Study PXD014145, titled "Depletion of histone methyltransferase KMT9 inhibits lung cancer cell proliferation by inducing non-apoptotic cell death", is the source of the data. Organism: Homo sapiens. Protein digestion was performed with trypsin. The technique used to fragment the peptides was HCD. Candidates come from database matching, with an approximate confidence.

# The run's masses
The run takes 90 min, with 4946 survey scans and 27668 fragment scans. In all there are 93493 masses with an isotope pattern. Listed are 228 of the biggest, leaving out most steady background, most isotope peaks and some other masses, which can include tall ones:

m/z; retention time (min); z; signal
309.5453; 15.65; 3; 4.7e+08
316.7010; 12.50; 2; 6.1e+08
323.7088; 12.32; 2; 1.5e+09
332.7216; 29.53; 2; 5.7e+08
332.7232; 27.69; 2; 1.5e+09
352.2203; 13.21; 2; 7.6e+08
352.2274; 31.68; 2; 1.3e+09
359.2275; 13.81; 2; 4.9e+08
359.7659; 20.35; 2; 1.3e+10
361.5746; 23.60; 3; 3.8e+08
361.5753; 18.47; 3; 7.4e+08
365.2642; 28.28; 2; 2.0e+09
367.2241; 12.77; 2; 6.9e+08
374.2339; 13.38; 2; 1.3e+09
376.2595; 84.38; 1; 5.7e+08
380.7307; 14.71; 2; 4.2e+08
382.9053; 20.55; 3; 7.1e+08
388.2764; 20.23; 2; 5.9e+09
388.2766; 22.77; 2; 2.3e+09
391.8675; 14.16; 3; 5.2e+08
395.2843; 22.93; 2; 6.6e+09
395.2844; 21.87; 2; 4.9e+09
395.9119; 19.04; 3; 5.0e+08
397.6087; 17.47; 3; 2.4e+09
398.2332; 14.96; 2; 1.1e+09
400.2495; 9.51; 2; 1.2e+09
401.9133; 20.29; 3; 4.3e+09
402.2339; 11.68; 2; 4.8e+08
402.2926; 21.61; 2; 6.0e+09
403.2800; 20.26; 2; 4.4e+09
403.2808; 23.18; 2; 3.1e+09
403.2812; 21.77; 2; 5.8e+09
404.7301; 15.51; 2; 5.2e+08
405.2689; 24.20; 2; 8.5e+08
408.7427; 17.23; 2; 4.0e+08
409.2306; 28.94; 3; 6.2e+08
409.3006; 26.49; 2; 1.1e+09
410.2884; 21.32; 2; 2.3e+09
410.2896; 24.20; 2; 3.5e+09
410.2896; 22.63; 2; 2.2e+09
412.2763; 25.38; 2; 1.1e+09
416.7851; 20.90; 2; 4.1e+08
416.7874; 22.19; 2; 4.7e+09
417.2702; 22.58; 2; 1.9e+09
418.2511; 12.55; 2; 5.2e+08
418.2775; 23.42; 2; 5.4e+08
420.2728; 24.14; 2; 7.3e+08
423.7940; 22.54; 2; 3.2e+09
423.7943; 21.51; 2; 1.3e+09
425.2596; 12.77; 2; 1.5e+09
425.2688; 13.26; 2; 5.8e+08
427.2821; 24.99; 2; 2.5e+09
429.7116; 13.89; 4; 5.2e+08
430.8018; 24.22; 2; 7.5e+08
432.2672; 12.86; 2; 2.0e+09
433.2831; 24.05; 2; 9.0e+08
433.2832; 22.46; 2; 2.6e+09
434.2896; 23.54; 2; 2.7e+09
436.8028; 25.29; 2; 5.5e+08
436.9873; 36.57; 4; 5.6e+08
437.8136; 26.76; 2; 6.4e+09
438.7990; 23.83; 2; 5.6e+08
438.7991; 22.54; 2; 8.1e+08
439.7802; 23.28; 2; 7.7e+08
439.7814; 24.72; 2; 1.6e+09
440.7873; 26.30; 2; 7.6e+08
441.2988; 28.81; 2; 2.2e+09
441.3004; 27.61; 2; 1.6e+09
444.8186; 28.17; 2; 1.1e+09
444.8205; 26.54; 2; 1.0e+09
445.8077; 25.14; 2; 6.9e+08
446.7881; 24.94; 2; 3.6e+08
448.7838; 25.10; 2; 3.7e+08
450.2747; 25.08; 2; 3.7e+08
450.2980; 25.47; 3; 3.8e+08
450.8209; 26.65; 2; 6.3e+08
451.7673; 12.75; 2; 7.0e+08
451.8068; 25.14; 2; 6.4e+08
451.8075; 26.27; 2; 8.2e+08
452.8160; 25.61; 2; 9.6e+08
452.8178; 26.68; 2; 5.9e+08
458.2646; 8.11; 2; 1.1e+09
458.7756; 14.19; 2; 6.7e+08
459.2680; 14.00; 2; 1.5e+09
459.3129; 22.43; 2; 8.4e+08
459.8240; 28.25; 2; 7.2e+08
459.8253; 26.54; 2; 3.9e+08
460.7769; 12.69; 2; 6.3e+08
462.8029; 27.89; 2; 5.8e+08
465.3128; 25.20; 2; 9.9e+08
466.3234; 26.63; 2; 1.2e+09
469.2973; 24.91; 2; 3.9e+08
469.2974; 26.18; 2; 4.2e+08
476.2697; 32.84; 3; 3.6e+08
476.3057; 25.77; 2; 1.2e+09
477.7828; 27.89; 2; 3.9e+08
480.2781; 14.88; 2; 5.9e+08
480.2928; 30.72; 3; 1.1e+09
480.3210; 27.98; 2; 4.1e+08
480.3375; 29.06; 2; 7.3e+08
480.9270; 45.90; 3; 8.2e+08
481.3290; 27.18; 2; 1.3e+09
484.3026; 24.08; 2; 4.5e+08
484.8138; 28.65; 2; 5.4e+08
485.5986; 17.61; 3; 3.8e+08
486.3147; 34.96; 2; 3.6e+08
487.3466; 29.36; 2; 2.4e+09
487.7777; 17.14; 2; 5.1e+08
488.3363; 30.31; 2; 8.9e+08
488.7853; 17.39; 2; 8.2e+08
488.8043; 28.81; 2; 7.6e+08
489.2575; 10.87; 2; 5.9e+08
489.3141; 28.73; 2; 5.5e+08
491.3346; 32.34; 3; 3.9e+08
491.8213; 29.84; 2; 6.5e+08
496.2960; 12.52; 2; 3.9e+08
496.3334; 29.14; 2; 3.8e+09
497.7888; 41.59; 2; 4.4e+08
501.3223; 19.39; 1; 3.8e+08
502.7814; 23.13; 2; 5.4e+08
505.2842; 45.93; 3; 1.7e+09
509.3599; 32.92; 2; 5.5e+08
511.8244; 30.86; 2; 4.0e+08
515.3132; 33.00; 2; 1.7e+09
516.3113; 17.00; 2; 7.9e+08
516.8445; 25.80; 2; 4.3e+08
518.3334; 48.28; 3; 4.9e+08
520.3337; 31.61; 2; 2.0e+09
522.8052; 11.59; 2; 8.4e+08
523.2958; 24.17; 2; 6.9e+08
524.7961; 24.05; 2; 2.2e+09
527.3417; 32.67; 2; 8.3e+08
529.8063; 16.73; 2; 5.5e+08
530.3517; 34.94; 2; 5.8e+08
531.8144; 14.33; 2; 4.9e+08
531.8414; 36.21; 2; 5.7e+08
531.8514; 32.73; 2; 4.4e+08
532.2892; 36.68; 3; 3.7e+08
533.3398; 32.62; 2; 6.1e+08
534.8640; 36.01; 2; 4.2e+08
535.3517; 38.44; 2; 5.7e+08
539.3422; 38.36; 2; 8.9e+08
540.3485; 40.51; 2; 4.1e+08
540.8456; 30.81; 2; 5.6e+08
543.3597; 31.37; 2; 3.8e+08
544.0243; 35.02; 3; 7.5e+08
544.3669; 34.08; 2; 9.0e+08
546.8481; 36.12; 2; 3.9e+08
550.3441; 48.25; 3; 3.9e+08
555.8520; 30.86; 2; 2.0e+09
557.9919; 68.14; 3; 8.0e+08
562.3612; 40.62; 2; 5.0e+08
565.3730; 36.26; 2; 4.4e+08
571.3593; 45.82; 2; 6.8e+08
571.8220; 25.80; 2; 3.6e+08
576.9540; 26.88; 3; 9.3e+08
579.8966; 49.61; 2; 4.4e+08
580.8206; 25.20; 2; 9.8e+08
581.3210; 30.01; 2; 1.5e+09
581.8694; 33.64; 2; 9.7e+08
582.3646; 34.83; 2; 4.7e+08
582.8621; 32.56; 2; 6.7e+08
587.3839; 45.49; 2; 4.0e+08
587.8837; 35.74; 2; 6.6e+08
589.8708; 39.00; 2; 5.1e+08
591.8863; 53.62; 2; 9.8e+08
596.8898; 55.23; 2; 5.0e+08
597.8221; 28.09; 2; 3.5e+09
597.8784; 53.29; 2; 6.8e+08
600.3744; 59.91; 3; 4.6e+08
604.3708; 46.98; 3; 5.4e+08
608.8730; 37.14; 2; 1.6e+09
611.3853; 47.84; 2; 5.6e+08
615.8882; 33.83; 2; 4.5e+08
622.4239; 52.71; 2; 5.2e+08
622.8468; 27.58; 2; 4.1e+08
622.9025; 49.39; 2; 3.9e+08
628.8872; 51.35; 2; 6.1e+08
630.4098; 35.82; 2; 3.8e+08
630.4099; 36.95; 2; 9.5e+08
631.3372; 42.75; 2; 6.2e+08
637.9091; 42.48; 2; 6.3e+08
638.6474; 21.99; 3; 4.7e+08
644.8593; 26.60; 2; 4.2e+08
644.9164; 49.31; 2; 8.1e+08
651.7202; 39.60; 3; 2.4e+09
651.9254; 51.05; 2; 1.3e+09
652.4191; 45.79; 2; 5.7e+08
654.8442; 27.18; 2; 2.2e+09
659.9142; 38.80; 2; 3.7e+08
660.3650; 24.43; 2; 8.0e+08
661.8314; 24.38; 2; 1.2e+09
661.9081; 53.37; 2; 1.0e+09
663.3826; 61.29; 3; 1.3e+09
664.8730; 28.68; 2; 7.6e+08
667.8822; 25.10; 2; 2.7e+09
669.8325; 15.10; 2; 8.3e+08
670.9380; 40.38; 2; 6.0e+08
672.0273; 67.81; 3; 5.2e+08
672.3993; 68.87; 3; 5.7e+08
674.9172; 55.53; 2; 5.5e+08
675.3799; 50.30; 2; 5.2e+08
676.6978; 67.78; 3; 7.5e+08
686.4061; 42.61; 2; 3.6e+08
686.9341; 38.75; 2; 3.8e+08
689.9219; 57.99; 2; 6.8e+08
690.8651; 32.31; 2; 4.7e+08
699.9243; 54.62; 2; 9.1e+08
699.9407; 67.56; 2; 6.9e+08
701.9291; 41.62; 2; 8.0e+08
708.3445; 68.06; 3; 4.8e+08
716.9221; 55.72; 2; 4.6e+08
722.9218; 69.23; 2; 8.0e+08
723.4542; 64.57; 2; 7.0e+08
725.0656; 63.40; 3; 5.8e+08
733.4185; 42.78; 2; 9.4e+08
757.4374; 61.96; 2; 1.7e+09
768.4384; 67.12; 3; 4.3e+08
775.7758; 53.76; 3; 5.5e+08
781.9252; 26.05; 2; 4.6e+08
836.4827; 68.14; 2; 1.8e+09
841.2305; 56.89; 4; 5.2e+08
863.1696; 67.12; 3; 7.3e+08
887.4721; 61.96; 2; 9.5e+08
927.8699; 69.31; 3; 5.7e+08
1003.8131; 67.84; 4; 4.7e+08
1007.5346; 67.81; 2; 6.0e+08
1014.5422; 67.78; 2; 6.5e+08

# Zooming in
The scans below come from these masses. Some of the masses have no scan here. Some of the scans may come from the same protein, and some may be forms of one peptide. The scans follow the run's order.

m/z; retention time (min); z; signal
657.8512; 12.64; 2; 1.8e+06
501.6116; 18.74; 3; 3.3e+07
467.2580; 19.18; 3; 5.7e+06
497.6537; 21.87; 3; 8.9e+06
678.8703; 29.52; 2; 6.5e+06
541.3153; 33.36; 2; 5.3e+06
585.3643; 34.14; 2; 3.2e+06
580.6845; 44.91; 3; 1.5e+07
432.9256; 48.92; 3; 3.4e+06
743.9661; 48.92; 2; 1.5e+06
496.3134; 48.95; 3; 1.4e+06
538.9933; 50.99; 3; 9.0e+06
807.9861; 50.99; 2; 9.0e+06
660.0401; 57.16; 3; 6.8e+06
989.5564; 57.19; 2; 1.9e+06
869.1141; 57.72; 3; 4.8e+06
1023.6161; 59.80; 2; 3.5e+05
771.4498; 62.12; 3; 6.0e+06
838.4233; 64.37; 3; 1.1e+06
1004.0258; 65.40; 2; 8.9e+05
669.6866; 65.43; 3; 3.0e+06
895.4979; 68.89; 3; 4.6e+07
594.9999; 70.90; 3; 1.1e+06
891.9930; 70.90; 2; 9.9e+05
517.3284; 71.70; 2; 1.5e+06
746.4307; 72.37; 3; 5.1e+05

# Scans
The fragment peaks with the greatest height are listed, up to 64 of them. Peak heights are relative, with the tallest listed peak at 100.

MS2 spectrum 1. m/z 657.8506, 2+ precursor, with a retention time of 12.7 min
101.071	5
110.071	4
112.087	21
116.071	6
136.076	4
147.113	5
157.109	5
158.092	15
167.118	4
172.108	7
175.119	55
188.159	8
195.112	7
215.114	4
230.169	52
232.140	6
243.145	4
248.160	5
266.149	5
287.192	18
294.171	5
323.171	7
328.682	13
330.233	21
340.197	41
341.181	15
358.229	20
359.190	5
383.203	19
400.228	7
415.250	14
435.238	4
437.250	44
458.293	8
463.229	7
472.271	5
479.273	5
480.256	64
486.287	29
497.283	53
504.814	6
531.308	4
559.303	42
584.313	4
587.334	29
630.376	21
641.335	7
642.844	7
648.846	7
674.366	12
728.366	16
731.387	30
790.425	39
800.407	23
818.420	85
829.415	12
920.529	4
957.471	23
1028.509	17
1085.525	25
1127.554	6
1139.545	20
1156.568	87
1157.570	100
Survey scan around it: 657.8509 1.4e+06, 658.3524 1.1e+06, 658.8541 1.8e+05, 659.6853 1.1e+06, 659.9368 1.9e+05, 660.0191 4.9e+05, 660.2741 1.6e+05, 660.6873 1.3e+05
Labelled peaks: 175.12 (y1 +R), 232.14 (y2 +G), 400.23 (y4 +PA), 497.28 (y5 +P), 584.31 (y6 +S), 641.34 (y7 +G), 728.37 (y8 +S), 829.42 (y9 +T), 957.47 (y11 +GA), 1028.51 (y12 +A), 287.19 (b1 +(+229.16)-G), 358.23 (b2 +A), 415.25 (b3 +G), 486.29 (b4 +A), 587.33 (b5 +T), 674.37 (b6 +S), 731.39 (b7 +G), 818.42 (b8 +S), 157.11 (y1-H2O), 158.09 (y1-NH3), 215.11 (y2-NH3), 383.20 (y4-NH3), 480.26 (y5-NH3), 800.41 (b8-H2O), 330.23 (a2), 458.29 (a4), 790.43 (a8), 648.85 (p-H2O²⁺), 167.12 (PP-CO internal), 195.11 (PP internal), 266.15 (PPA internal), 323.17 (PPAG internal), 112.09 (imm(R-NH3)), 230.17 (cleaved tag)
Likeliest peptide: (+229.16)-GAGATSGSPPAGR
How sure: confident, 99%
Competing matches: none found
Protein: Methylated-DNA--protein-cysteine methyltransferase (MGMT, P16455)

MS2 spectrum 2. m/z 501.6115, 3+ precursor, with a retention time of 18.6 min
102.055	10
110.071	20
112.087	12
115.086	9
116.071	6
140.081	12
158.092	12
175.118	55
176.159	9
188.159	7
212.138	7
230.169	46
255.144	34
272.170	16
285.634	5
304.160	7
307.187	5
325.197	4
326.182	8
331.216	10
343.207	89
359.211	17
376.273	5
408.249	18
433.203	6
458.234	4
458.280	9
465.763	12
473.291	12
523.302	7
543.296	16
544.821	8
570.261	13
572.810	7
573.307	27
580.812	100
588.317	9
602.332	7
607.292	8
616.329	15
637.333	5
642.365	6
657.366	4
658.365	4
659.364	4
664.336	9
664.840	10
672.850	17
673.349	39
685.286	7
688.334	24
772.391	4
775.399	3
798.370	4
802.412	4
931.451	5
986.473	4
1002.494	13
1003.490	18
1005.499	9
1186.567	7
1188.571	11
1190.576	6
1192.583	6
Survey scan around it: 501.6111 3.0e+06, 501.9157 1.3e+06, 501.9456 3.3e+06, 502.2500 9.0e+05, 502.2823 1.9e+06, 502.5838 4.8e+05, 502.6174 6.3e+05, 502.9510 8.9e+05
Labelled peaks: 175.12 (y1 +R), 272.17 (y2 +P), 343.21 (y3 +A), 458.23 (y4 +D), 408.25 (y5²⁺ +K(+229.16)), 465.76 (y6²⁺ +D), 572.81 (y8²⁺ +VD), 359.21 (b1 +(+229.16)-E), 458.28 (b2 +V), 573.31 (b3 +D), 688.33 (b4 +D), 523.30 (b5²⁺ +K(+229.16)), 580.81 (b6²⁺ +D), 616.33 (b7²⁺ +A), 158.09 (y1-NH3), 255.14 (y2-NH3), 325.20 (y3-H2O), 326.18 (y3-NH3), 331.22 (a1), 473.29 (DK(+229.16) internal), 588.32 (DDK(+229.16) internal), 102.06 (imm(E)), 112.09 (imm(R-NH3)), 230.17 (cleaved tag)
Likeliest peptide: (+229.16)-EVDDK(+229.16)DAPR
How sure: confident, 99%
Competing matches: none found
Protein: Isoform 2 of Splicing regulatory glutamine/lysine-rich protein 1 (SREK1, Q8WXA9-2) (or a close relative)
Likely co-fragmented peptide: (+229.16)-M(+15.99)TEVLDHEER, charge 3, m/z 501.91; its peaks: 304.16 (y2), 433.20 (y3), 570.26 (y4), 607.29 (b3), 685.29 (y5), 798.37 (y6)

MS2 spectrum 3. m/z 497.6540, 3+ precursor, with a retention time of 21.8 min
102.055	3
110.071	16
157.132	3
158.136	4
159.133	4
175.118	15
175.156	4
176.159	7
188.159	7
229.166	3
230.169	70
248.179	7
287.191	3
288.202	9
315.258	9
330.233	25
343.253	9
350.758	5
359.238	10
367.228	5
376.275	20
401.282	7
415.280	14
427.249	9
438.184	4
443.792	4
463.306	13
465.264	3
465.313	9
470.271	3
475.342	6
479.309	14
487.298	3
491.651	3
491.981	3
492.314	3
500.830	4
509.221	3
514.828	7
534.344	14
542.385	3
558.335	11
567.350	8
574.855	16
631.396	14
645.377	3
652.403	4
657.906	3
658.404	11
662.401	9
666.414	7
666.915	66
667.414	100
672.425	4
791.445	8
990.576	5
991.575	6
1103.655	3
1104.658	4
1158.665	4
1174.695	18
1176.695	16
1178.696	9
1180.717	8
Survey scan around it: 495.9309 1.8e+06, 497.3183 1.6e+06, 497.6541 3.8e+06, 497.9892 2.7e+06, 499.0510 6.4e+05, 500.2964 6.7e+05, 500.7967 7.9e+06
Labelled peaks: 376.28 (y1 +K(+229.16)), 463.31 (y2 +S), 534.34 (y3 +A), 662.40 (y4 +Q), 791.45 (y5 +E), 574.86 (y6²⁺ +K(+229.16)), 343.25 (b1 +(+229.16)-I), 350.76 (b2²⁺ +K(+229.16)), 415.28 (b3²⁺ +E), 479.31 (b4²⁺ +Q), 514.83 (b5²⁺ +A), 645.38 (y4-NH3), 315.26 (a1), 491.65 (p-H2O³⁺), 491.98 (p-NH3³⁺), 102.06 (imm(E)), 230.17 (cleaved tag), 492.31 (p-NH3³⁺+i)
Likeliest peptide: (+229.16)-IK(+229.16)EQASK(+229.16)
How sure: confident, 99%
Competing matches: none found
Protein: Leucine--tRNA ligase, mitochondrial (LARS2, Q15031)

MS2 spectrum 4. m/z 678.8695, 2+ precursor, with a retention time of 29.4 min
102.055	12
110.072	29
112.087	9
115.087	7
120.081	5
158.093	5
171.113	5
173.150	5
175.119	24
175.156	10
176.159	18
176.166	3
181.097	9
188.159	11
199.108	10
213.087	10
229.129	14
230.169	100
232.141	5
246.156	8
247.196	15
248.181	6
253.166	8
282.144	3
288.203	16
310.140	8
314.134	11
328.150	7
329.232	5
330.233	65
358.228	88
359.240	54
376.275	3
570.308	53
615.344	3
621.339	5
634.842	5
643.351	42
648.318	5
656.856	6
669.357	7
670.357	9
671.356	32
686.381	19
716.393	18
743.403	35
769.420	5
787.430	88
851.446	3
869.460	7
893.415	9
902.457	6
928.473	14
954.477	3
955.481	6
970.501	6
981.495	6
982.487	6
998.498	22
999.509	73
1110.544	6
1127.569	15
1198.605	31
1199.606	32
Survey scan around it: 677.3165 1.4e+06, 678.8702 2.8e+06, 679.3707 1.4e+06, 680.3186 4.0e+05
Labelled peaks: 246.16 (y2 +RA), 359.24 (y3 +L), 686.38 (y6 +PTE), 787.43 (y7 +T), 902.46 (y8 +D), 999.51 (y9 +P), 358.23 (b1 +(+229.16)-Q), 570.31 (b3 +PD), 671.36 (b4 +T), 869.46 (b6 +PT), 998.50 (b7 +E), 229.13 (y2-NH3), 669.36 (y6-NH3), 769.42 (y7-H2O), 981.50 (y9-H2O), 982.49 (y9-NH3), 851.45 (b6-H2O), 330.23 (a1), 970.50 (a7), 670.36 (p-NH3²⁺), 171.11 (TP-CO internal), 181.10 (TP-H2O internal), 199.11 (TP internal), 213.09 (PD internal), 310.14 (PTE-H2O internal), 314.13 (PDT internal), 328.15 (PTE internal), 102.06 (imm(E)), 112.09 (imm(R-NH3)), 230.17 (cleaved tag)
Likeliest peptide: (+229.16)-QPDTPTELRA
How sure: confident, 99%
Competing matches: none found
Protein: Maleylacetoacetate isomerase (GSTZ1, O43708)

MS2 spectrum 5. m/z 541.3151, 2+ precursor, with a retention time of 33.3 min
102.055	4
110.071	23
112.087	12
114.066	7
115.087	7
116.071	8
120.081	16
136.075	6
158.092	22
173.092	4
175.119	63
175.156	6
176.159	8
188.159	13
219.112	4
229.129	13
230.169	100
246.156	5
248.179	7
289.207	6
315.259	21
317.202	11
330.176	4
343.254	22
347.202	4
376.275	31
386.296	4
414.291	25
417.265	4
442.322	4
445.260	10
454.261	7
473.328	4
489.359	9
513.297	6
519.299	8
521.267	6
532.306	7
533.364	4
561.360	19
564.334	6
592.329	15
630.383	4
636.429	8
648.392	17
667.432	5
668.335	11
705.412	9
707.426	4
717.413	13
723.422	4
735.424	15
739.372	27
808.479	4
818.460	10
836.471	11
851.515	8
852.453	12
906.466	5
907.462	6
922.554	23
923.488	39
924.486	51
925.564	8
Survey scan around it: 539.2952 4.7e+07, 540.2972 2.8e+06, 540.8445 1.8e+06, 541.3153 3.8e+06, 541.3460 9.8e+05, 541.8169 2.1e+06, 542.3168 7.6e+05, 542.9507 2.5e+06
Labelled peaks: 175.12 (y1 +R), 246.16 (y2 +A), 347.20 (y3 +T), 521.27 (y5 +SS), 668.34 (y6 +F), 739.37 (y7 +A), 343.25 (b1 +(+229.16)-L), 414.29 (b2 +A), 561.36 (b3 +F), 648.39 (b4 +S), 735.42 (b5 +S), 836.47 (b6 +T), 158.09 (y1-NH3), 229.13 (y2-NH3), 330.18 (y3-NH3), 630.38 (b4-H2O), 717.41 (b5-H2O), 818.46 (b6-H2O), 315.26 (a1), 386.30 (a2), 533.36 (a3), 707.43 (a5), 808.48 (a6), 532.31 (p-H2O²⁺), 173.09 (TA internal), 219.11 (AF internal), 112.09 (imm(R-NH3)), 120.08 (imm(F)), 230.17 (cleaved tag)
Likeliest peptide: (+229.16)-LAFSSTAR
How sure: confident, 99%
Competing matches: none found
Protein: Mitochondrial-processing peptidase subunit alpha (PMPCA, Q10713)

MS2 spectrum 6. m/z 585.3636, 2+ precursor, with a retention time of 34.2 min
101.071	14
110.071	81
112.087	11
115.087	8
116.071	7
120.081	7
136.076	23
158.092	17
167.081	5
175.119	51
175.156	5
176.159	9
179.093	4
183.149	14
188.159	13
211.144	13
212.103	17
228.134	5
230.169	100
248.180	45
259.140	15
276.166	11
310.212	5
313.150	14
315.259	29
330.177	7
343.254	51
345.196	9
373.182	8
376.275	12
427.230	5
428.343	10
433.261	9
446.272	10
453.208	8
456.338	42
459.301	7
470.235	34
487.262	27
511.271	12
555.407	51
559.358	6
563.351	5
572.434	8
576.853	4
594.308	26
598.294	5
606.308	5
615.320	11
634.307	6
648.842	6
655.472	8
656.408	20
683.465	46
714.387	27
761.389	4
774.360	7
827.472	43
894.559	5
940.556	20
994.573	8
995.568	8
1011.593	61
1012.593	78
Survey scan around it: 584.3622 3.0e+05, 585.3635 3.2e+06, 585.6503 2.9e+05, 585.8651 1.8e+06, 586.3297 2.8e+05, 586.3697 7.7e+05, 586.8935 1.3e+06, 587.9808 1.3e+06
Labelled peaks: 175.12 (y1 +R), 276.17 (y2 +T), 487.26 (y4 +PN), 615.32 (y5 +Q), 714.39 (y6 +V), 827.47 (y7 +I), 343.25 (b1 +(+229.16)-L), 456.34 (b2 +I), 555.41 (b3 +V), 683.47 (b4 +Q), 894.56 (b6 +PN), 158.09 (y1-NH3), 259.14 (y2-NH3), 373.18 (y3-NH3), 470.24 (y4-NH3), 598.29 (y5-NH3), 315.26 (a1), 428.34 (a2), 655.47 (a4), 576.85 (p-NH3²⁺), 313.15 (PNT internal), 101.07 (imm(Q)), 112.09 (imm(R-NH3)), 230.17 (cleaved tag)
Likeliest peptide: (+229.16)-LIVQPNTR
How sure: confident, 99%
Competing matches: none found
Protein: Dipeptidyl peptidase 3 (DPP3, Q9NY33)

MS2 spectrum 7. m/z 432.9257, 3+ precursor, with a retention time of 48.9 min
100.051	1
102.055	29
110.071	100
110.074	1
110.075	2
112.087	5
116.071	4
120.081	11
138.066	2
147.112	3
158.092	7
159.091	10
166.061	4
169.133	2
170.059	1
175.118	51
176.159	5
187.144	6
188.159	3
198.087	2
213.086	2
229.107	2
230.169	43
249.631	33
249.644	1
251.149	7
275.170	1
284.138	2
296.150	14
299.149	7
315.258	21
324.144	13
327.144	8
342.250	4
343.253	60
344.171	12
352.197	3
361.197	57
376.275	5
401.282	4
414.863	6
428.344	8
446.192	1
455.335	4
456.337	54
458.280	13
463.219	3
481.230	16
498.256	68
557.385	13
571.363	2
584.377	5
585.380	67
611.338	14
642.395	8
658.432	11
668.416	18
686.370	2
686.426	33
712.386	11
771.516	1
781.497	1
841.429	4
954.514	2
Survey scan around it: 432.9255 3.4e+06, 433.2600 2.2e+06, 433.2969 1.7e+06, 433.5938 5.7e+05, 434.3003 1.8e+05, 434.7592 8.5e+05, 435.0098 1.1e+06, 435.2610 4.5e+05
Labelled peaks: 175.12 (y1 +R), 361.20 (y2 +W), 498.26 (y3 +H), 249.63 (y3²⁺), 611.34 (y4 +I), 712.39 (y5 +T), 841.43 (y6 +E), 954.51 (y7 +L), 343.25 (b1 +(+229.16)-L), 456.34 (b2 +L), 585.38 (b3 +E), 686.43 (b4 +T), 158.09 (y1-NH3), 344.17 (y2-NH3), 481.23 (y3-NH3), 668.42 (b4-H2O), 781.50 (b5-H2O), 315.26 (a1), 428.34 (a2), 557.39 (a3), 658.43 (a4), 251.15 (IH internal), 296.15 (HW-CO internal), 324.14 (HW internal), 352.20 (TIH internal), 102.06 (imm(E)), 110.07 (imm(H)), 112.09 (imm(R-NH3)), 159.09 (imm(W)), 230.17 (cleaved tag)
Likeliest peptide: (+229.16)-LLETIHWR
How sure: confident, 99%
Competing matches: none found
Protein: Zinc finger MYM-type protein 3 (ZMYM3, Q14202)

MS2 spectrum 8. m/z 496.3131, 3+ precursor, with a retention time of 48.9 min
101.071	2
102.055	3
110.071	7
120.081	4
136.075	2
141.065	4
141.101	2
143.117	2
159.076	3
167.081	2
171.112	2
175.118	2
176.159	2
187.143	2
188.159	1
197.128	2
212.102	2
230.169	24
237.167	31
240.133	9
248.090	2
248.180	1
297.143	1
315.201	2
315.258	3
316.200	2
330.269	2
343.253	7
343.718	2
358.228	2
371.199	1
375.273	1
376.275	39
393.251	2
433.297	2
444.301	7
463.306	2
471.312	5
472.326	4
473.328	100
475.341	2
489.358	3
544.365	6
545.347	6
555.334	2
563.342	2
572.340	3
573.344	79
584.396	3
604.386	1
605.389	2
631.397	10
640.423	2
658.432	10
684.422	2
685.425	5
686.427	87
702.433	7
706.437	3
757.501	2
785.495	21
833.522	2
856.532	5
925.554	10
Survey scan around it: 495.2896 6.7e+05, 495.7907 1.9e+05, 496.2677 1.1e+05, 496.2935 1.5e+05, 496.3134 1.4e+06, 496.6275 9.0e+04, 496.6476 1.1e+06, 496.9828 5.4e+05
Labelled peaks: 376.28 (y1 +K(+229.16)), 473.33 (y2 +P), 237.17 (y2²⁺), 544.37 (y3 +A), 631.40 (y4 +S), 316.20 (y4²⁺), 702.43 (y5 +A), 343.25 (b1 +(+229.16)-L), 444.30 (b2 +T), 573.34 (b3 +E), 686.43 (b4 +I), 785.50 (b5 +V), 856.53 (b6 +A), 684.42 (y5-H2O), 555.33 (b3-H2O), 925.55 (b7-H2O), 315.26 (a1), 545.35 (a3), 658.43 (a4), 757.50 (a5), 141.07 (AS-H2O internal), 143.12 (VA-CO internal), 159.08 (AS internal), 171.11 (VA internal), 102.06 (imm(E)), 230.17 (cleaved tag)
Likeliest peptide: (+229.16)-LTEIVASAPK(+229.16)
How sure: confident, 99%
Competing matches: none found
Protein: Ribosome quality control complex subunit NEMF (NEMF, O60524)

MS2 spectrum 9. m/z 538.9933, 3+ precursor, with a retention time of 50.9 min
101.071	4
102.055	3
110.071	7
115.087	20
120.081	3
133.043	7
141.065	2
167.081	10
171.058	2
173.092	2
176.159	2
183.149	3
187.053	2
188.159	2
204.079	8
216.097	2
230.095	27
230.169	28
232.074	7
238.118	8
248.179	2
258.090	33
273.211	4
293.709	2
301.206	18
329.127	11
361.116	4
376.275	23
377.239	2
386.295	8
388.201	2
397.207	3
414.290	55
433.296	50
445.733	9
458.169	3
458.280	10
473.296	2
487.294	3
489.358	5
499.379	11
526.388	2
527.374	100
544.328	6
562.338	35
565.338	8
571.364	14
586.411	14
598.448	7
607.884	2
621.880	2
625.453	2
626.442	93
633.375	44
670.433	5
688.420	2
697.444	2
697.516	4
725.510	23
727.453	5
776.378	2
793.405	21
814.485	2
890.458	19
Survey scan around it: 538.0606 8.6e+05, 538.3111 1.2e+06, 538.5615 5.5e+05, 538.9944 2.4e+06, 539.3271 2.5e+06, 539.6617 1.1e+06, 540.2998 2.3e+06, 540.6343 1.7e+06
Labelled peaks: 376.28 (y1 +K(+229.16)), 433.30 (y2 +G), 562.34 (y3 +E), 633.38 (y4 +A), 793.41 (y5 +C(+57.02)), 397.21 (y5²⁺), 890.46 (y6 +P), 445.73 (y6²⁺), 301.21 (b1 +(+229.16)-A), 414.29 (b2 +L), 527.37 (b3 +I), 626.44 (b4 +V), 725.51 (b5 +V), 544.33 (y3-H2O), 776.38 (y5-NH3), 388.20 (y5-H2O²⁺), 273.21 (a1), 386.30 (a2), 499.38 (a3), 598.45 (a4), 697.52 (a5), 204.08 (C(+57.02)A-CO internal), 230.10 (PC(+57.02)-CO internal), 232.07 (C(+57.02)A internal), 258.09 (PC(+57.02) internal), 329.13 (PC(+57.02)A internal), 361.12 (C(+57.02)AE internal), 458.17 (PC(+57.02)AE internal), 102.06 (imm(E)), 133.04 (imm(C(cam))), 230.17 (cleaved tag)
Likeliest peptide: (+229.16)-ALIVVPC(+57.02)AEGK(+229.16)
How sure: confident, 99%
Competing matches: none found
Protein: Isoform 2 of Splicing regulatory glutamine/lysine-rich protein 1 (SREK1, Q8WXA9-2)

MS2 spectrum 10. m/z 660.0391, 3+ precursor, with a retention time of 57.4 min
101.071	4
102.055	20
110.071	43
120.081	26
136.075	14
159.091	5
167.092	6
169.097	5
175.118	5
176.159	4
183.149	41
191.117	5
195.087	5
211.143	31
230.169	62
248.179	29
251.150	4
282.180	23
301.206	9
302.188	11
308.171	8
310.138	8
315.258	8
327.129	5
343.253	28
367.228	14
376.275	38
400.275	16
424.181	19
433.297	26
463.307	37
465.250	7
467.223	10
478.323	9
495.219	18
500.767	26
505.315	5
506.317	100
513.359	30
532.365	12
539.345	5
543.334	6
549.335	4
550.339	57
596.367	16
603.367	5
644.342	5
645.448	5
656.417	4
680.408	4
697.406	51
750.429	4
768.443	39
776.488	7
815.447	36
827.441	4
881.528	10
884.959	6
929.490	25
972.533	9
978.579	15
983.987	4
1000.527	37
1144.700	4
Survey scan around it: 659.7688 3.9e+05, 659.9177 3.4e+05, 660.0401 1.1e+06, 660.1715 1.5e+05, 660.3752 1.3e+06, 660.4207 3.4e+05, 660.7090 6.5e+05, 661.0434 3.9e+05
Labelled peaks: 376.28 (y1 +K(+229.16)), 463.31 (y2 +S), 550.34 (y3 +S), 697.41 (y4 +F), 768.44 (y5 +A), 881.53 (y6 +L), 978.58 (y7 +P), 343.25 (b1 +(+229.16)-L), 506.32 (b2 +Y), 603.37 (b3 +P), 815.45 (b5 +PD), 929.49 (b6 +N), 1000.53 (b7 +A), 750.43 (y5-H2O), 315.26 (a1), 478.32 (a2), 972.53 (a7), 169.10 (AP internal), 183.15 (PL-CO internal), 211.14 (PL internal), 282.18 (APL internal), 310.14 (PPD internal), 327.13 (PDN internal), 424.18 (PPDN internal), 495.22 (PPDNA internal), 120.08 (imm(F)), 136.08 (imm(Y)), 230.17 (cleaved tag)
Likeliest peptide: (+229.16)-LYPPDNAPLAFSSK(+229.16)
How sure: confident, 99%
Competing matches: none found
Protein: Isoform 2 of Splicing regulatory glutamine/lysine-rich protein 1 (SREK1, Q8WXA9-2)

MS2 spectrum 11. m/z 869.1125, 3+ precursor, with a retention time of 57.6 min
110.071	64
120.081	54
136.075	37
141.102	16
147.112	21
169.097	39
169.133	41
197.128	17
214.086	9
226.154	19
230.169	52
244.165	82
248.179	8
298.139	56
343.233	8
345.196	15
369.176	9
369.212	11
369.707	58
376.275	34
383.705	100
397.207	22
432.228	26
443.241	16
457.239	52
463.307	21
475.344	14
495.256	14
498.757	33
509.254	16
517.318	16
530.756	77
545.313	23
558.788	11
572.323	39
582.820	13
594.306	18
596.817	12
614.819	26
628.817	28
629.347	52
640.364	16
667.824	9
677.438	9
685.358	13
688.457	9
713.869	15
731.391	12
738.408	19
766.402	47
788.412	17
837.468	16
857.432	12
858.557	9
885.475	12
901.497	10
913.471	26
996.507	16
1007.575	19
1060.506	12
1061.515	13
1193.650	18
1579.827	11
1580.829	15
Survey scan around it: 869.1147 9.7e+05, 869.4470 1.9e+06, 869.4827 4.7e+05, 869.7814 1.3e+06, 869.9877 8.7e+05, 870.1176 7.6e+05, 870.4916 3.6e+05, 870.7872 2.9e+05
Labelled peaks: none made
Likeliest peptide: no reliable match

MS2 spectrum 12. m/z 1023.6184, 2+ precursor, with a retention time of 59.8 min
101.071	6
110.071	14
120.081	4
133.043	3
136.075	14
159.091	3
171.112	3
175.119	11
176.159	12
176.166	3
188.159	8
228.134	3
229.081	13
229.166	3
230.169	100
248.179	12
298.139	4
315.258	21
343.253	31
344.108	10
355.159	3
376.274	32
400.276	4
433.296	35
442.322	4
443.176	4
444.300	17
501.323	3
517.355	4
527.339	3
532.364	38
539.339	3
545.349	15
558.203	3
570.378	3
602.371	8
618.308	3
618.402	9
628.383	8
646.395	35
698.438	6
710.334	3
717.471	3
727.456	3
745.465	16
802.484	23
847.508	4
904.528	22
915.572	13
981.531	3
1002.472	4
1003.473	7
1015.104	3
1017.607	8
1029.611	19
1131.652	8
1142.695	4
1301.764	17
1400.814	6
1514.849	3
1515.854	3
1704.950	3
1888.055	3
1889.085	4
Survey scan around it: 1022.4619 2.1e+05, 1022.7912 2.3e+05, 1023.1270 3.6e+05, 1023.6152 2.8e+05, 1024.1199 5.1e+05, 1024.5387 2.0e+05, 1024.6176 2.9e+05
Labelled peaks: 376.27 (y1 +K(+229.16)), 433.30 (y2 +G), 532.36 (y3 +V), 847.51 (y6 +TVD), 904.53 (y7 +G), 1017.61 (y8 +I), 1131.65 (y9 +N), 1301.76 (y11 +GL), 343.25 (b1 +(+229.16)-I), 444.30 (b2 +T), 545.35 (b3 +T), 646.40 (b4 +T), 745.47 (b5 +V), 802.48 (b6 +G), 915.57 (b7 +L), 1029.61 (b8 +N), 1142.70 (b9 +I), 1514.85 (b13), 527.34 (b3-H2O), 628.38 (b4-H2O), 727.46 (b5-H2O), 315.26 (a1), 517.36 (a3), 618.40 (a4), 717.47 (a5), 1015.10 (p-NH3²⁺), 171.11 (GL internal), 228.13 (LN internal), 230.17 (cleaved tag), 1515.85 (b13+i)
Likeliest peptide: (+229.16)-ITTTVGLNIGTVDVGK(+229.16)
How sure: confident, 99%
Competing matches: none found
Protein: ADP-ribosylation factor-related protein 1 (ARFRP1, Q13795)

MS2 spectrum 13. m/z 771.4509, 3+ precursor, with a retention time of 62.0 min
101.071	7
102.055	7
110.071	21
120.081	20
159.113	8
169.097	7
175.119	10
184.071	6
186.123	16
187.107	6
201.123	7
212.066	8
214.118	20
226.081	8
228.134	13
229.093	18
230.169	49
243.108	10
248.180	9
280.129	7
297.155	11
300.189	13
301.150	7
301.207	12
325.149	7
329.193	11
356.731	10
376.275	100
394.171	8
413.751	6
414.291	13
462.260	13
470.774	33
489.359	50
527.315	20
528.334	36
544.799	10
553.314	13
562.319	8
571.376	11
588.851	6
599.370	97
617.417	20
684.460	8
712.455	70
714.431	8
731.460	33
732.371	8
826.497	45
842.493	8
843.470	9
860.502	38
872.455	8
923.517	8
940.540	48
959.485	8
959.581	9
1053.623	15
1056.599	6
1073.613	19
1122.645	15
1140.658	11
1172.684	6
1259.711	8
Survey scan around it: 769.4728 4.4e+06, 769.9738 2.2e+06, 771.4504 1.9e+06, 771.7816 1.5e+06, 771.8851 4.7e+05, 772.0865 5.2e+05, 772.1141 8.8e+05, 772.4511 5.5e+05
Labelled peaks: 376.28 (y1 +K(+229.16)), 489.36 (y2 +I), 617.42 (y3 +Q), 731.46 (y4 +N), 860.50 (y5 +E), 1073.61 (y7 +NV), 1172.68 (y8 +V), 1259.71 (y9 +S), 301.21 (b1 +(+229.16)-A), 414.29 (b2 +L), 528.33 (b3 +N), 599.37 (b4 +A), 712.46 (b5 +L), 826.50 (b6 +N), 940.54 (b7 +N), 1053.62 (b8 +L), 1140.66 (b9 +S), 714.43 (y4-NH3), 842.49 (y5-H2O), 843.47 (y5-NH3), 923.52 (b7-NH3), 1122.65 (b9-H2O), 571.38 (a4), 684.46 (a5), 159.11 (SV-CO internal), 169.10 (SV-H2O internal), 186.12 (VN-CO internal), 187.11 (SV internal), 201.12 (LS internal), 214.12 (VN internal), 228.13 (LN internal), 229.09 (NN internal), 243.11 (NQ internal), 300.19 (LSV internal), 301.15 (SVN internal), 101.07 (imm(Q)), 102.06 (imm(E)), 230.17 (cleaved tag)
Likeliest peptide: (+229.16)-ALNALNNLSVNVENQIK(+229.16)
How sure: confident, 99%
Competing matches: none found
Protein: Armadillo repeat-containing protein 10 (ARMC10, Q8N2F6)

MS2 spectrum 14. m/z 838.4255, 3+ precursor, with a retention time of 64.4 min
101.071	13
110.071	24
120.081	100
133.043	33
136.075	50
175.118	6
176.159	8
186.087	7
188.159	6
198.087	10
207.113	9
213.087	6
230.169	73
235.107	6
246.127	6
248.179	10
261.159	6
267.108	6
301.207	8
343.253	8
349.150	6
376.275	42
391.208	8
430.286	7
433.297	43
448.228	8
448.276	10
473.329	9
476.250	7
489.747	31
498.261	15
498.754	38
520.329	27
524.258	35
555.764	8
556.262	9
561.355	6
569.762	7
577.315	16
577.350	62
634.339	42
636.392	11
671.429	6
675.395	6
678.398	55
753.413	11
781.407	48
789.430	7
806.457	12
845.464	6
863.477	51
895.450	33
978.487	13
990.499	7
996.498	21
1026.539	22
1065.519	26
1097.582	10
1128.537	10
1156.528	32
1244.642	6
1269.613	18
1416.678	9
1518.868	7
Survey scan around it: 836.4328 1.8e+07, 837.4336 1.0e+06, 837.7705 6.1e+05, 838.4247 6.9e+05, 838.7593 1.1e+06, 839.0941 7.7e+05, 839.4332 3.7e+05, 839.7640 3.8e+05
Labelled peaks: 376.28 (y1 +K(+229.16)), 433.30 (y2 +G), 520.33 (y3 +S), 577.35 (y4 +G), 678.40 (y5 +T), 806.46 (y6 +Q), 863.48 (y7 +G), 1026.54 (y8 +Y), 1097.58 (y9 +A), 1244.64 (y10 +F), 301.21 (b1 +(+229.16)-A), 448.28 (b2 +F), 577.32 (b3 +E), 634.34 (b4 +G), 781.41 (b5 +F), 895.45 (b6 +N), 996.50 (b7 +T), 1156.53 (b8 +C(+57.02)), 1269.61 (b9 +L), 1416.68 (b10 +F), 789.43 (y6-NH3), 845.46 (y7-H2O), 978.49 (b7-H2O), 753.41 (a5), 1128.54 (a8), 186.09 (GQ internal), 207.11 (AY-CO internal), 235.11 (AY internal), 261.16 (LF internal), 349.15 (YGQ internal), 101.07 (imm(Q)), 120.08 (imm(F)), 133.04 (imm(C(cam))), 136.08 (imm(Y)), 230.17 (cleaved tag)
Likeliest peptide: (+229.16)-AFEGFNTC(+57.02)LFAYGQTGSGK(+229.16)
How sure: confident, 99%
Competing matches: none found
Protein: Kinesin-like protein KIF14 (KIF14, Q15058)

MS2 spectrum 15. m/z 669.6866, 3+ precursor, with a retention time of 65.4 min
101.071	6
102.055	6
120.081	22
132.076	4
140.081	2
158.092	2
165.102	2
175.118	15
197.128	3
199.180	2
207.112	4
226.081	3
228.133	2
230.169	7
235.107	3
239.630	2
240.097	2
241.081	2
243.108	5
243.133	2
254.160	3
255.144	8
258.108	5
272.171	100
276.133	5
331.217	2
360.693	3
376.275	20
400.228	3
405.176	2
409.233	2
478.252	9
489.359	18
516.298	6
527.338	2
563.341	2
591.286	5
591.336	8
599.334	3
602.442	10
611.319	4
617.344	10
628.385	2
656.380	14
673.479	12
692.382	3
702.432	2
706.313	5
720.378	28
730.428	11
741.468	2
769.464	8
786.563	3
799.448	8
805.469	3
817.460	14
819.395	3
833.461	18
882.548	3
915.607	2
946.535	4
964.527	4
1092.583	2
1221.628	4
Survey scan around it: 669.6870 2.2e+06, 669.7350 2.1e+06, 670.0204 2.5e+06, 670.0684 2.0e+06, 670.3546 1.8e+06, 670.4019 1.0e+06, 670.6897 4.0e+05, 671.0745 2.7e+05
Labelled peaks: 175.12 (y1 +R), 272.17 (y2 +P), 591.29 (y5 +GFD), 706.31 (y6 +D), 819.40 (y7 +L), 331.22 (b1 +(+229.16)-T), 478.25 (b2 +M(+15.99)), 591.34 (b3 +L), 720.38 (b4 +E), 833.46 (b5 +L), 158.09 (y1-NH3), 254.16 (y2-H2O), 255.14 (y2-NH3), 527.34 (b3-CH4SO), 656.38 (b4-CH4SO), 769.46 (b5-CH4SO), 882.55 (b6-CH4SO), 563.34 (a3), 692.38 (a4), 805.47 (a5), 228.13 (IN internal), 243.11 (NQ internal), 243.13 (LE internal), 101.07 (imm(Q)), 102.06 (imm(E)), 120.08 (imm(F)), 230.17 (cleaved tag)
Likeliest peptide: (+229.16)-TM(+15.99)LELINQLDGFDPR
How sure: confident, 99%
Competing matches: none found
Protein: 26S proteasome regulatory subunit 7 (PSMC2, P35998)
Likely co-fragmented peptide: (+229.16)-ASQTLSFQEIALLK(+229.16), charge 3, m/z 669.74; its peaks: 376.28 (y1), 489.36 (y2), 516.30 (b3), 602.44 (y3), 617.34 (b4), 673.48 (y4), 730.43 (b5), 786.56 (y5), 817.46 (b6), 915.61 (y6), 964.53 (b7), 1092.58 (b8), 1221.63 (b9)

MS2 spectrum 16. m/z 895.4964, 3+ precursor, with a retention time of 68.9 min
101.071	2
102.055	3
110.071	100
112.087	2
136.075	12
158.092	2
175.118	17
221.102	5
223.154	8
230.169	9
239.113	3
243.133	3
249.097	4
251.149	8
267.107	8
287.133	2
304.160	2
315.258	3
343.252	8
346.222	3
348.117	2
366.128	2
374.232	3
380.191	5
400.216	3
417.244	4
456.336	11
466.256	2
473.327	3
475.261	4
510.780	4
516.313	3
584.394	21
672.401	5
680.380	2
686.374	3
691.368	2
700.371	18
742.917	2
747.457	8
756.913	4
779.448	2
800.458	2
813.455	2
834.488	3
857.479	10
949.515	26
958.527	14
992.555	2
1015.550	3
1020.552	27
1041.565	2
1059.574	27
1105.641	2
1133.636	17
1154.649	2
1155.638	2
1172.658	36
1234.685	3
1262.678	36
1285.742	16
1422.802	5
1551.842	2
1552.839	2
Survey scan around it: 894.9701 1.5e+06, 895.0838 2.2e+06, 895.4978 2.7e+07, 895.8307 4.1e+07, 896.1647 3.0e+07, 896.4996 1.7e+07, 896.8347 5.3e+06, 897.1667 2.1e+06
Labelled peaks: 175.12 (y1 +R), 304.16 (y2 +E), 417.24 (y3 +L), 516.31 (y4 +V), 672.40 (y6 +GV), 800.46 (y7 +Q), 857.48 (y8 +G), 958.53 (y9 +T), 1059.57 (y10 +T), 1172.66 (y11 +L), 1285.74 (y12 +L), 1422.80 (y13 +H), 1551.84 (y14 +E), 343.25 (b1 +(+229.16)-L), 456.34 (b2 +L), 584.39 (b3 +Q), 747.46 (b4 +Y), 834.49 (b5 +S), 949.52 (b6 +D), 1020.55 (b7 +A), 1133.64 (b8 +L), 1262.68 (b9 +E), 700.37 (b10²⁺ +H), 756.91 (b11²⁺ +L), 813.46 (b12²⁺ +L), 158.09 (y1-NH3), 287.13 (y2-NH3), 400.22 (y3-NH3), 1041.57 (y10-H2O), 1154.65 (y11-H2O), 1155.64 (y11-NH3), 691.37 (b10-H2O²⁺), 315.26 (a1), 992.56 (a7), 1105.64 (a8), 1234.69 (a9), 223.15 (HL-CO internal), 239.11 (EH-CO internal), 243.13 (LE internal), 249.10 (EH-H2O internal), 251.15 (HL internal), 267.11 (EH internal), 348.12 (YSD-H2O internal), 366.13 (YSD internal), 380.19 (LEH internal), 101.07 (imm(Q)), 102.06 (imm(E)), 110.07 (imm(H)), 112.09 (imm(R-NH3)), 136.08 (imm(Y)), 230.17 (cleaved tag), 1552.84 (y14+i)
Likeliest peptide: (+229.16)-LLQYSDALEHLLTTGQGVVLER
How sure: confident, 99%
Competing matches: none found
Protein: NADH dehydrogenase [ubiquinone] 1 alpha subcomplex subunit 10, mitochondrial (NDUFA10, O95299)

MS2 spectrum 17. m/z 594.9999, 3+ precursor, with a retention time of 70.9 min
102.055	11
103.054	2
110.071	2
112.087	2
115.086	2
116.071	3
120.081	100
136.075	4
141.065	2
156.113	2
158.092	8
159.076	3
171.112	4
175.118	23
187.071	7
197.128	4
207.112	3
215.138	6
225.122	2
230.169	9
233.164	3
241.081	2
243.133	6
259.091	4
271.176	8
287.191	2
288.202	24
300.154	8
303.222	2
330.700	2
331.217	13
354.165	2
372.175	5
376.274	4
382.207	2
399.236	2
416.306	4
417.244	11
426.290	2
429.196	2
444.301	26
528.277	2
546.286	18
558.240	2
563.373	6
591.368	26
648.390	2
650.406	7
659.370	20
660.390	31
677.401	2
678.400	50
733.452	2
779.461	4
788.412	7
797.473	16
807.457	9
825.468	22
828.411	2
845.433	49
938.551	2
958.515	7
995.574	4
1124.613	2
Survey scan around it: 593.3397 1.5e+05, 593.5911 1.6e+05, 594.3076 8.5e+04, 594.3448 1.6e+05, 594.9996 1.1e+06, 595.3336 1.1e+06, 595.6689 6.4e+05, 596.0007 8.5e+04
Labelled peaks: 175.12 (y1 +R), 288.20 (y2 +L), 417.24 (y3 +E), 546.29 (y4 +E), 659.37 (y5 +I), 788.41 (y6 +E), 845.43 (y7 +G), 958.52 (y8 +L), 331.22 (b1 +(+229.16)-T), 444.30 (b2 +L), 591.37 (b3 +F), 678.40 (b4 +S), 825.47 (b5 +F), 938.55 (b6 +L), 995.57 (b7 +G), 1124.61 (b8 +E), 158.09 (y1-NH3), 271.18 (y2-NH3), 399.24 (y3-H2O), 528.28 (y4-H2O), 828.41 (y7-NH3), 426.29 (b2-H2O), 660.39 (b4-H2O), 807.46 (b5-H2O), 303.22 (a1), 416.31 (a2), 563.37 (a3), 650.41 (a4), 797.47 (a5), 159.08 (GE-CO internal), 171.11 (LG internal), 187.07 (GE internal), 215.14 (EI-CO internal), 225.12 (EI-H2O internal), 241.08 (EE-H2O internal), 243.13 (EI internal), 259.09 (EE internal), 300.15 (LGE internal), 354.17 (EIE-H2O internal), 372.18 (EIE internal), 429.20 (GEIE internal), 102.06 (imm(E)), 112.09 (imm(R-NH3)), 120.08 (imm(F)), 230.17 (cleaved tag)
Likeliest peptide: (+229.16)-TLFSFLGEIEELR
How sure: confident, 99%
Competing matches: none found
Protein: Isoform 2 of Splicing regulatory glutamine/lysine-rich protein 1 (SREK1, Q8WXA9-2)

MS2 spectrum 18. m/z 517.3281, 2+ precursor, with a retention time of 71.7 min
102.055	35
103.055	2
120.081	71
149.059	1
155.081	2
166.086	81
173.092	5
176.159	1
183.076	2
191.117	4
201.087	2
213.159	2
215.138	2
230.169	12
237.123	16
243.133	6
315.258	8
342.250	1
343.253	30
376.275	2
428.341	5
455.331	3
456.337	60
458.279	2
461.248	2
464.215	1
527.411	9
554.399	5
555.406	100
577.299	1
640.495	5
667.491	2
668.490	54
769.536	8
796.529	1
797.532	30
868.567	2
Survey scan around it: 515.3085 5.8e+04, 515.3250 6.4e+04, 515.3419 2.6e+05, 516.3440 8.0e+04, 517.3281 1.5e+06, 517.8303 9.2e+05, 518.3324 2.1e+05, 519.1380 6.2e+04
Labelled peaks: 166.09 (y1 +F), 237.12 (y2 +A), 343.25 (b1 +(+229.16)-L), 456.34 (b2 +L), 555.41 (b3 +V), 668.49 (b4 +L), 797.53 (b5 +E), 868.57 (b6 +A), 315.26 (a1), 428.34 (a2), 527.41 (a3), 640.50 (a4), 769.54 (a5), 173.09 (EA-CO internal), 183.08 (EA-H2O internal), 201.09 (EA internal), 213.16 (LV internal), 215.14 (LE-CO internal), 243.13 (LE internal), 102.06 (imm(E)), 120.08 (imm(F)), 230.17 (cleaved tag)
Likeliest peptide: (+229.16)-LLVLEAF
How sure: confident, 98%
Competing matches: none found
Protein: Maleylacetoacetate isomerase (GSTZ1, O43708)

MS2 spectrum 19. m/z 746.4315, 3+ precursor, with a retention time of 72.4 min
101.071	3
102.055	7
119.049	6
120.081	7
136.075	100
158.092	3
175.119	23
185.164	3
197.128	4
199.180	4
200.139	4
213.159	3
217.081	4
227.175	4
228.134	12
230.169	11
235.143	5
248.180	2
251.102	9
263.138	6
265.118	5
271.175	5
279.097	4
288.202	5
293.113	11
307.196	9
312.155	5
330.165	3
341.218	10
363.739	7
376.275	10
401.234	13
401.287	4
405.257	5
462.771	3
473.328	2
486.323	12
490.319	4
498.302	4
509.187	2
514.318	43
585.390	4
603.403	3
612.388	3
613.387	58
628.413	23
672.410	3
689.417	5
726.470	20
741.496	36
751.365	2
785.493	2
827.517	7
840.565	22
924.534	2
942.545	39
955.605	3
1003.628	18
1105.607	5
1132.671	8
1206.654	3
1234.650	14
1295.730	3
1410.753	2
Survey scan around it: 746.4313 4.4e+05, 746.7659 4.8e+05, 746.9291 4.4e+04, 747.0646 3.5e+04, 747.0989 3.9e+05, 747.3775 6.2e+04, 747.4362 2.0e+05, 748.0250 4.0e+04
Labelled peaks: 175.12 (y1 +R), 288.20 (y2 +L), 401.29 (y3 +I), 628.41 (y5 +LN), 741.50 (y6 +I), 840.57 (y7 +V), 1003.63 (y8 +Y), 1132.67 (y9 +E), 1295.73 (y10 +Y), 1410.75 (y11 +D), 401.23 (b2 +(+229.16)-GN), 514.32 (b3 +I), 613.39 (b4 +V), 726.47 (b5 +L), 827.52 (b6 +T), 942.55 (b7 +D), 1105.61 (b8 +Y), 1234.65 (b9 +E), 158.09 (y1-NH3), 271.18 (y2-NH3), 498.30 (y4-NH3), 924.53 (b7-H2O), 486.32 (a3), 585.39 (a4), 1206.65 (a9), 185.16 (IV-CO internal), 199.18 (IL-CO internal), 200.14 (NI-CO internal), 213.16 (IV internal), 217.08 (TD internal), 227.18 (IL internal), 228.13 (NI internal), 235.14 (YV-CO internal), 251.10 (DY-CO internal), 263.14 (YV internal), 265.12 (YE-CO internal), 279.10 (DY internal), 293.11 (YE internal), 312.16 (LTD-H2O internal), 330.17 (LTD internal), 341.22 (ILN internal), 509.19 (TDYE internal), 102.06 (imm(E)), 136.08 (imm(Y)), 230.17 (cleaved tag)
Likeliest peptide: (+229.16)-GNIVLTDYEYVILNILR
How sure: confident, 99%
Competing matches: none found
Protein: Ribosome quality control complex subunit NEMF (NEMF, O60524)

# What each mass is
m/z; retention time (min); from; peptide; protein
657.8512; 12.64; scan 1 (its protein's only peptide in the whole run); (+229.16)-GAGATSGSPPAGR; MGMT (rests on one peptide)
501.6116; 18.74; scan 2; (+229.16)-EVDDK(+229.16)DAPR; SREK1 (or a close relative)
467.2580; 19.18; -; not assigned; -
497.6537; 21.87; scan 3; (+229.16)-IK(+229.16)EQASK(+229.16); LARS2
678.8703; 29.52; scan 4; (+229.16)-QPDTPTELRA; GSTZ1
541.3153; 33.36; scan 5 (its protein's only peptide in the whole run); (+229.16)-LAFSSTAR; PMPCA (rests on one peptide)
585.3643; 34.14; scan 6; (+229.16)-LIVQPNTR; DPP3
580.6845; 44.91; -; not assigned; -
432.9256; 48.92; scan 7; (+229.16)-LLETIHWR; ZMYM3
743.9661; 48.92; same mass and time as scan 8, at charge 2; (+229.16)-LTEIVASAPK(+229.16); NEMF
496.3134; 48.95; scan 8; (+229.16)-LTEIVASAPK(+229.16); NEMF
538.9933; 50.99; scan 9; (+229.16)-ALIVVPC(+57.02)AEGK(+229.16); SREK1
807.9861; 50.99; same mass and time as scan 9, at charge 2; (+229.16)-ALIVVPC(+57.02)AEGK(+229.16); SREK1
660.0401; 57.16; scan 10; (+229.16)-LYPPDNAPLAFSSK(+229.16); SREK1
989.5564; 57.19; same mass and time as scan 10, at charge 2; (+229.16)-LYPPDNAPLAFSSK(+229.16); SREK1
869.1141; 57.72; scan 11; not assigned; -
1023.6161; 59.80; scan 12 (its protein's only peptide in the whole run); (+229.16)-ITTTVGLNIGTVDVGK(+229.16); ARFRP1 (rests on one peptide)
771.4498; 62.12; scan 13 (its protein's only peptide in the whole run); (+229.16)-ALNALNNLSVNVENQIK(+229.16); ARMC10 (rests on one peptide)
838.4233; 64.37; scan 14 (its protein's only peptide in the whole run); (+229.16)-AFEGFNTC(+57.02)LFAYGQTGSGK(+229.16); KIF14 (rests on one peptide)
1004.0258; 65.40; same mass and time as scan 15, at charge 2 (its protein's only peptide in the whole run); (+229.16)-TM(+15.99)LELINQLDGFDPR; PSMC2 (rests on one peptide)
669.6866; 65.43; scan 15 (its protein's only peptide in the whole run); (+229.16)-TM(+15.99)LELINQLDGFDPR; PSMC2 (rests on one peptide)
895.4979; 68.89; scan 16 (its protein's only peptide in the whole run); (+229.16)-LLQYSDALEHLLTTGQGVVLER; NDUFA10 (rests on one peptide)
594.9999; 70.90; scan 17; (+229.16)-TLFSFLGEIEELR; SREK1
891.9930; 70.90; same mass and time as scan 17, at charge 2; (+229.16)-TLFSFLGEIEELR; SREK1
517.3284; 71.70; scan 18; (+229.16)-LLVLEAF; GSTZ1
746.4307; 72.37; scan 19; (+229.16)-GNIVLTDYEYVILNILR; NEMF

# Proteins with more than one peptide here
- Scans 2, 9, 10 and 17: 4 peptides of Isoform 2 of Splicing regulatory glutamine/lysine-rich protein 1 (SREK1, Q8WXA9-2). These scans cover residues 37-63, 90-100 and 590-598 of its 624 residues. 1 of the peptides could also come from a close relative.
- Scans 4 and 18: 2 peptides of Maleylacetoacetate isomerase (GSTZ1, O43708). These scans cover residues 193-199 and 207-216 of its 216 residues.
- Scans 8 and 19: 2 peptides of Ribosome quality control complex subunit NEMF (NEMF, O60524). These scans cover residues 120-136 and 170-179 of its 1076 residues.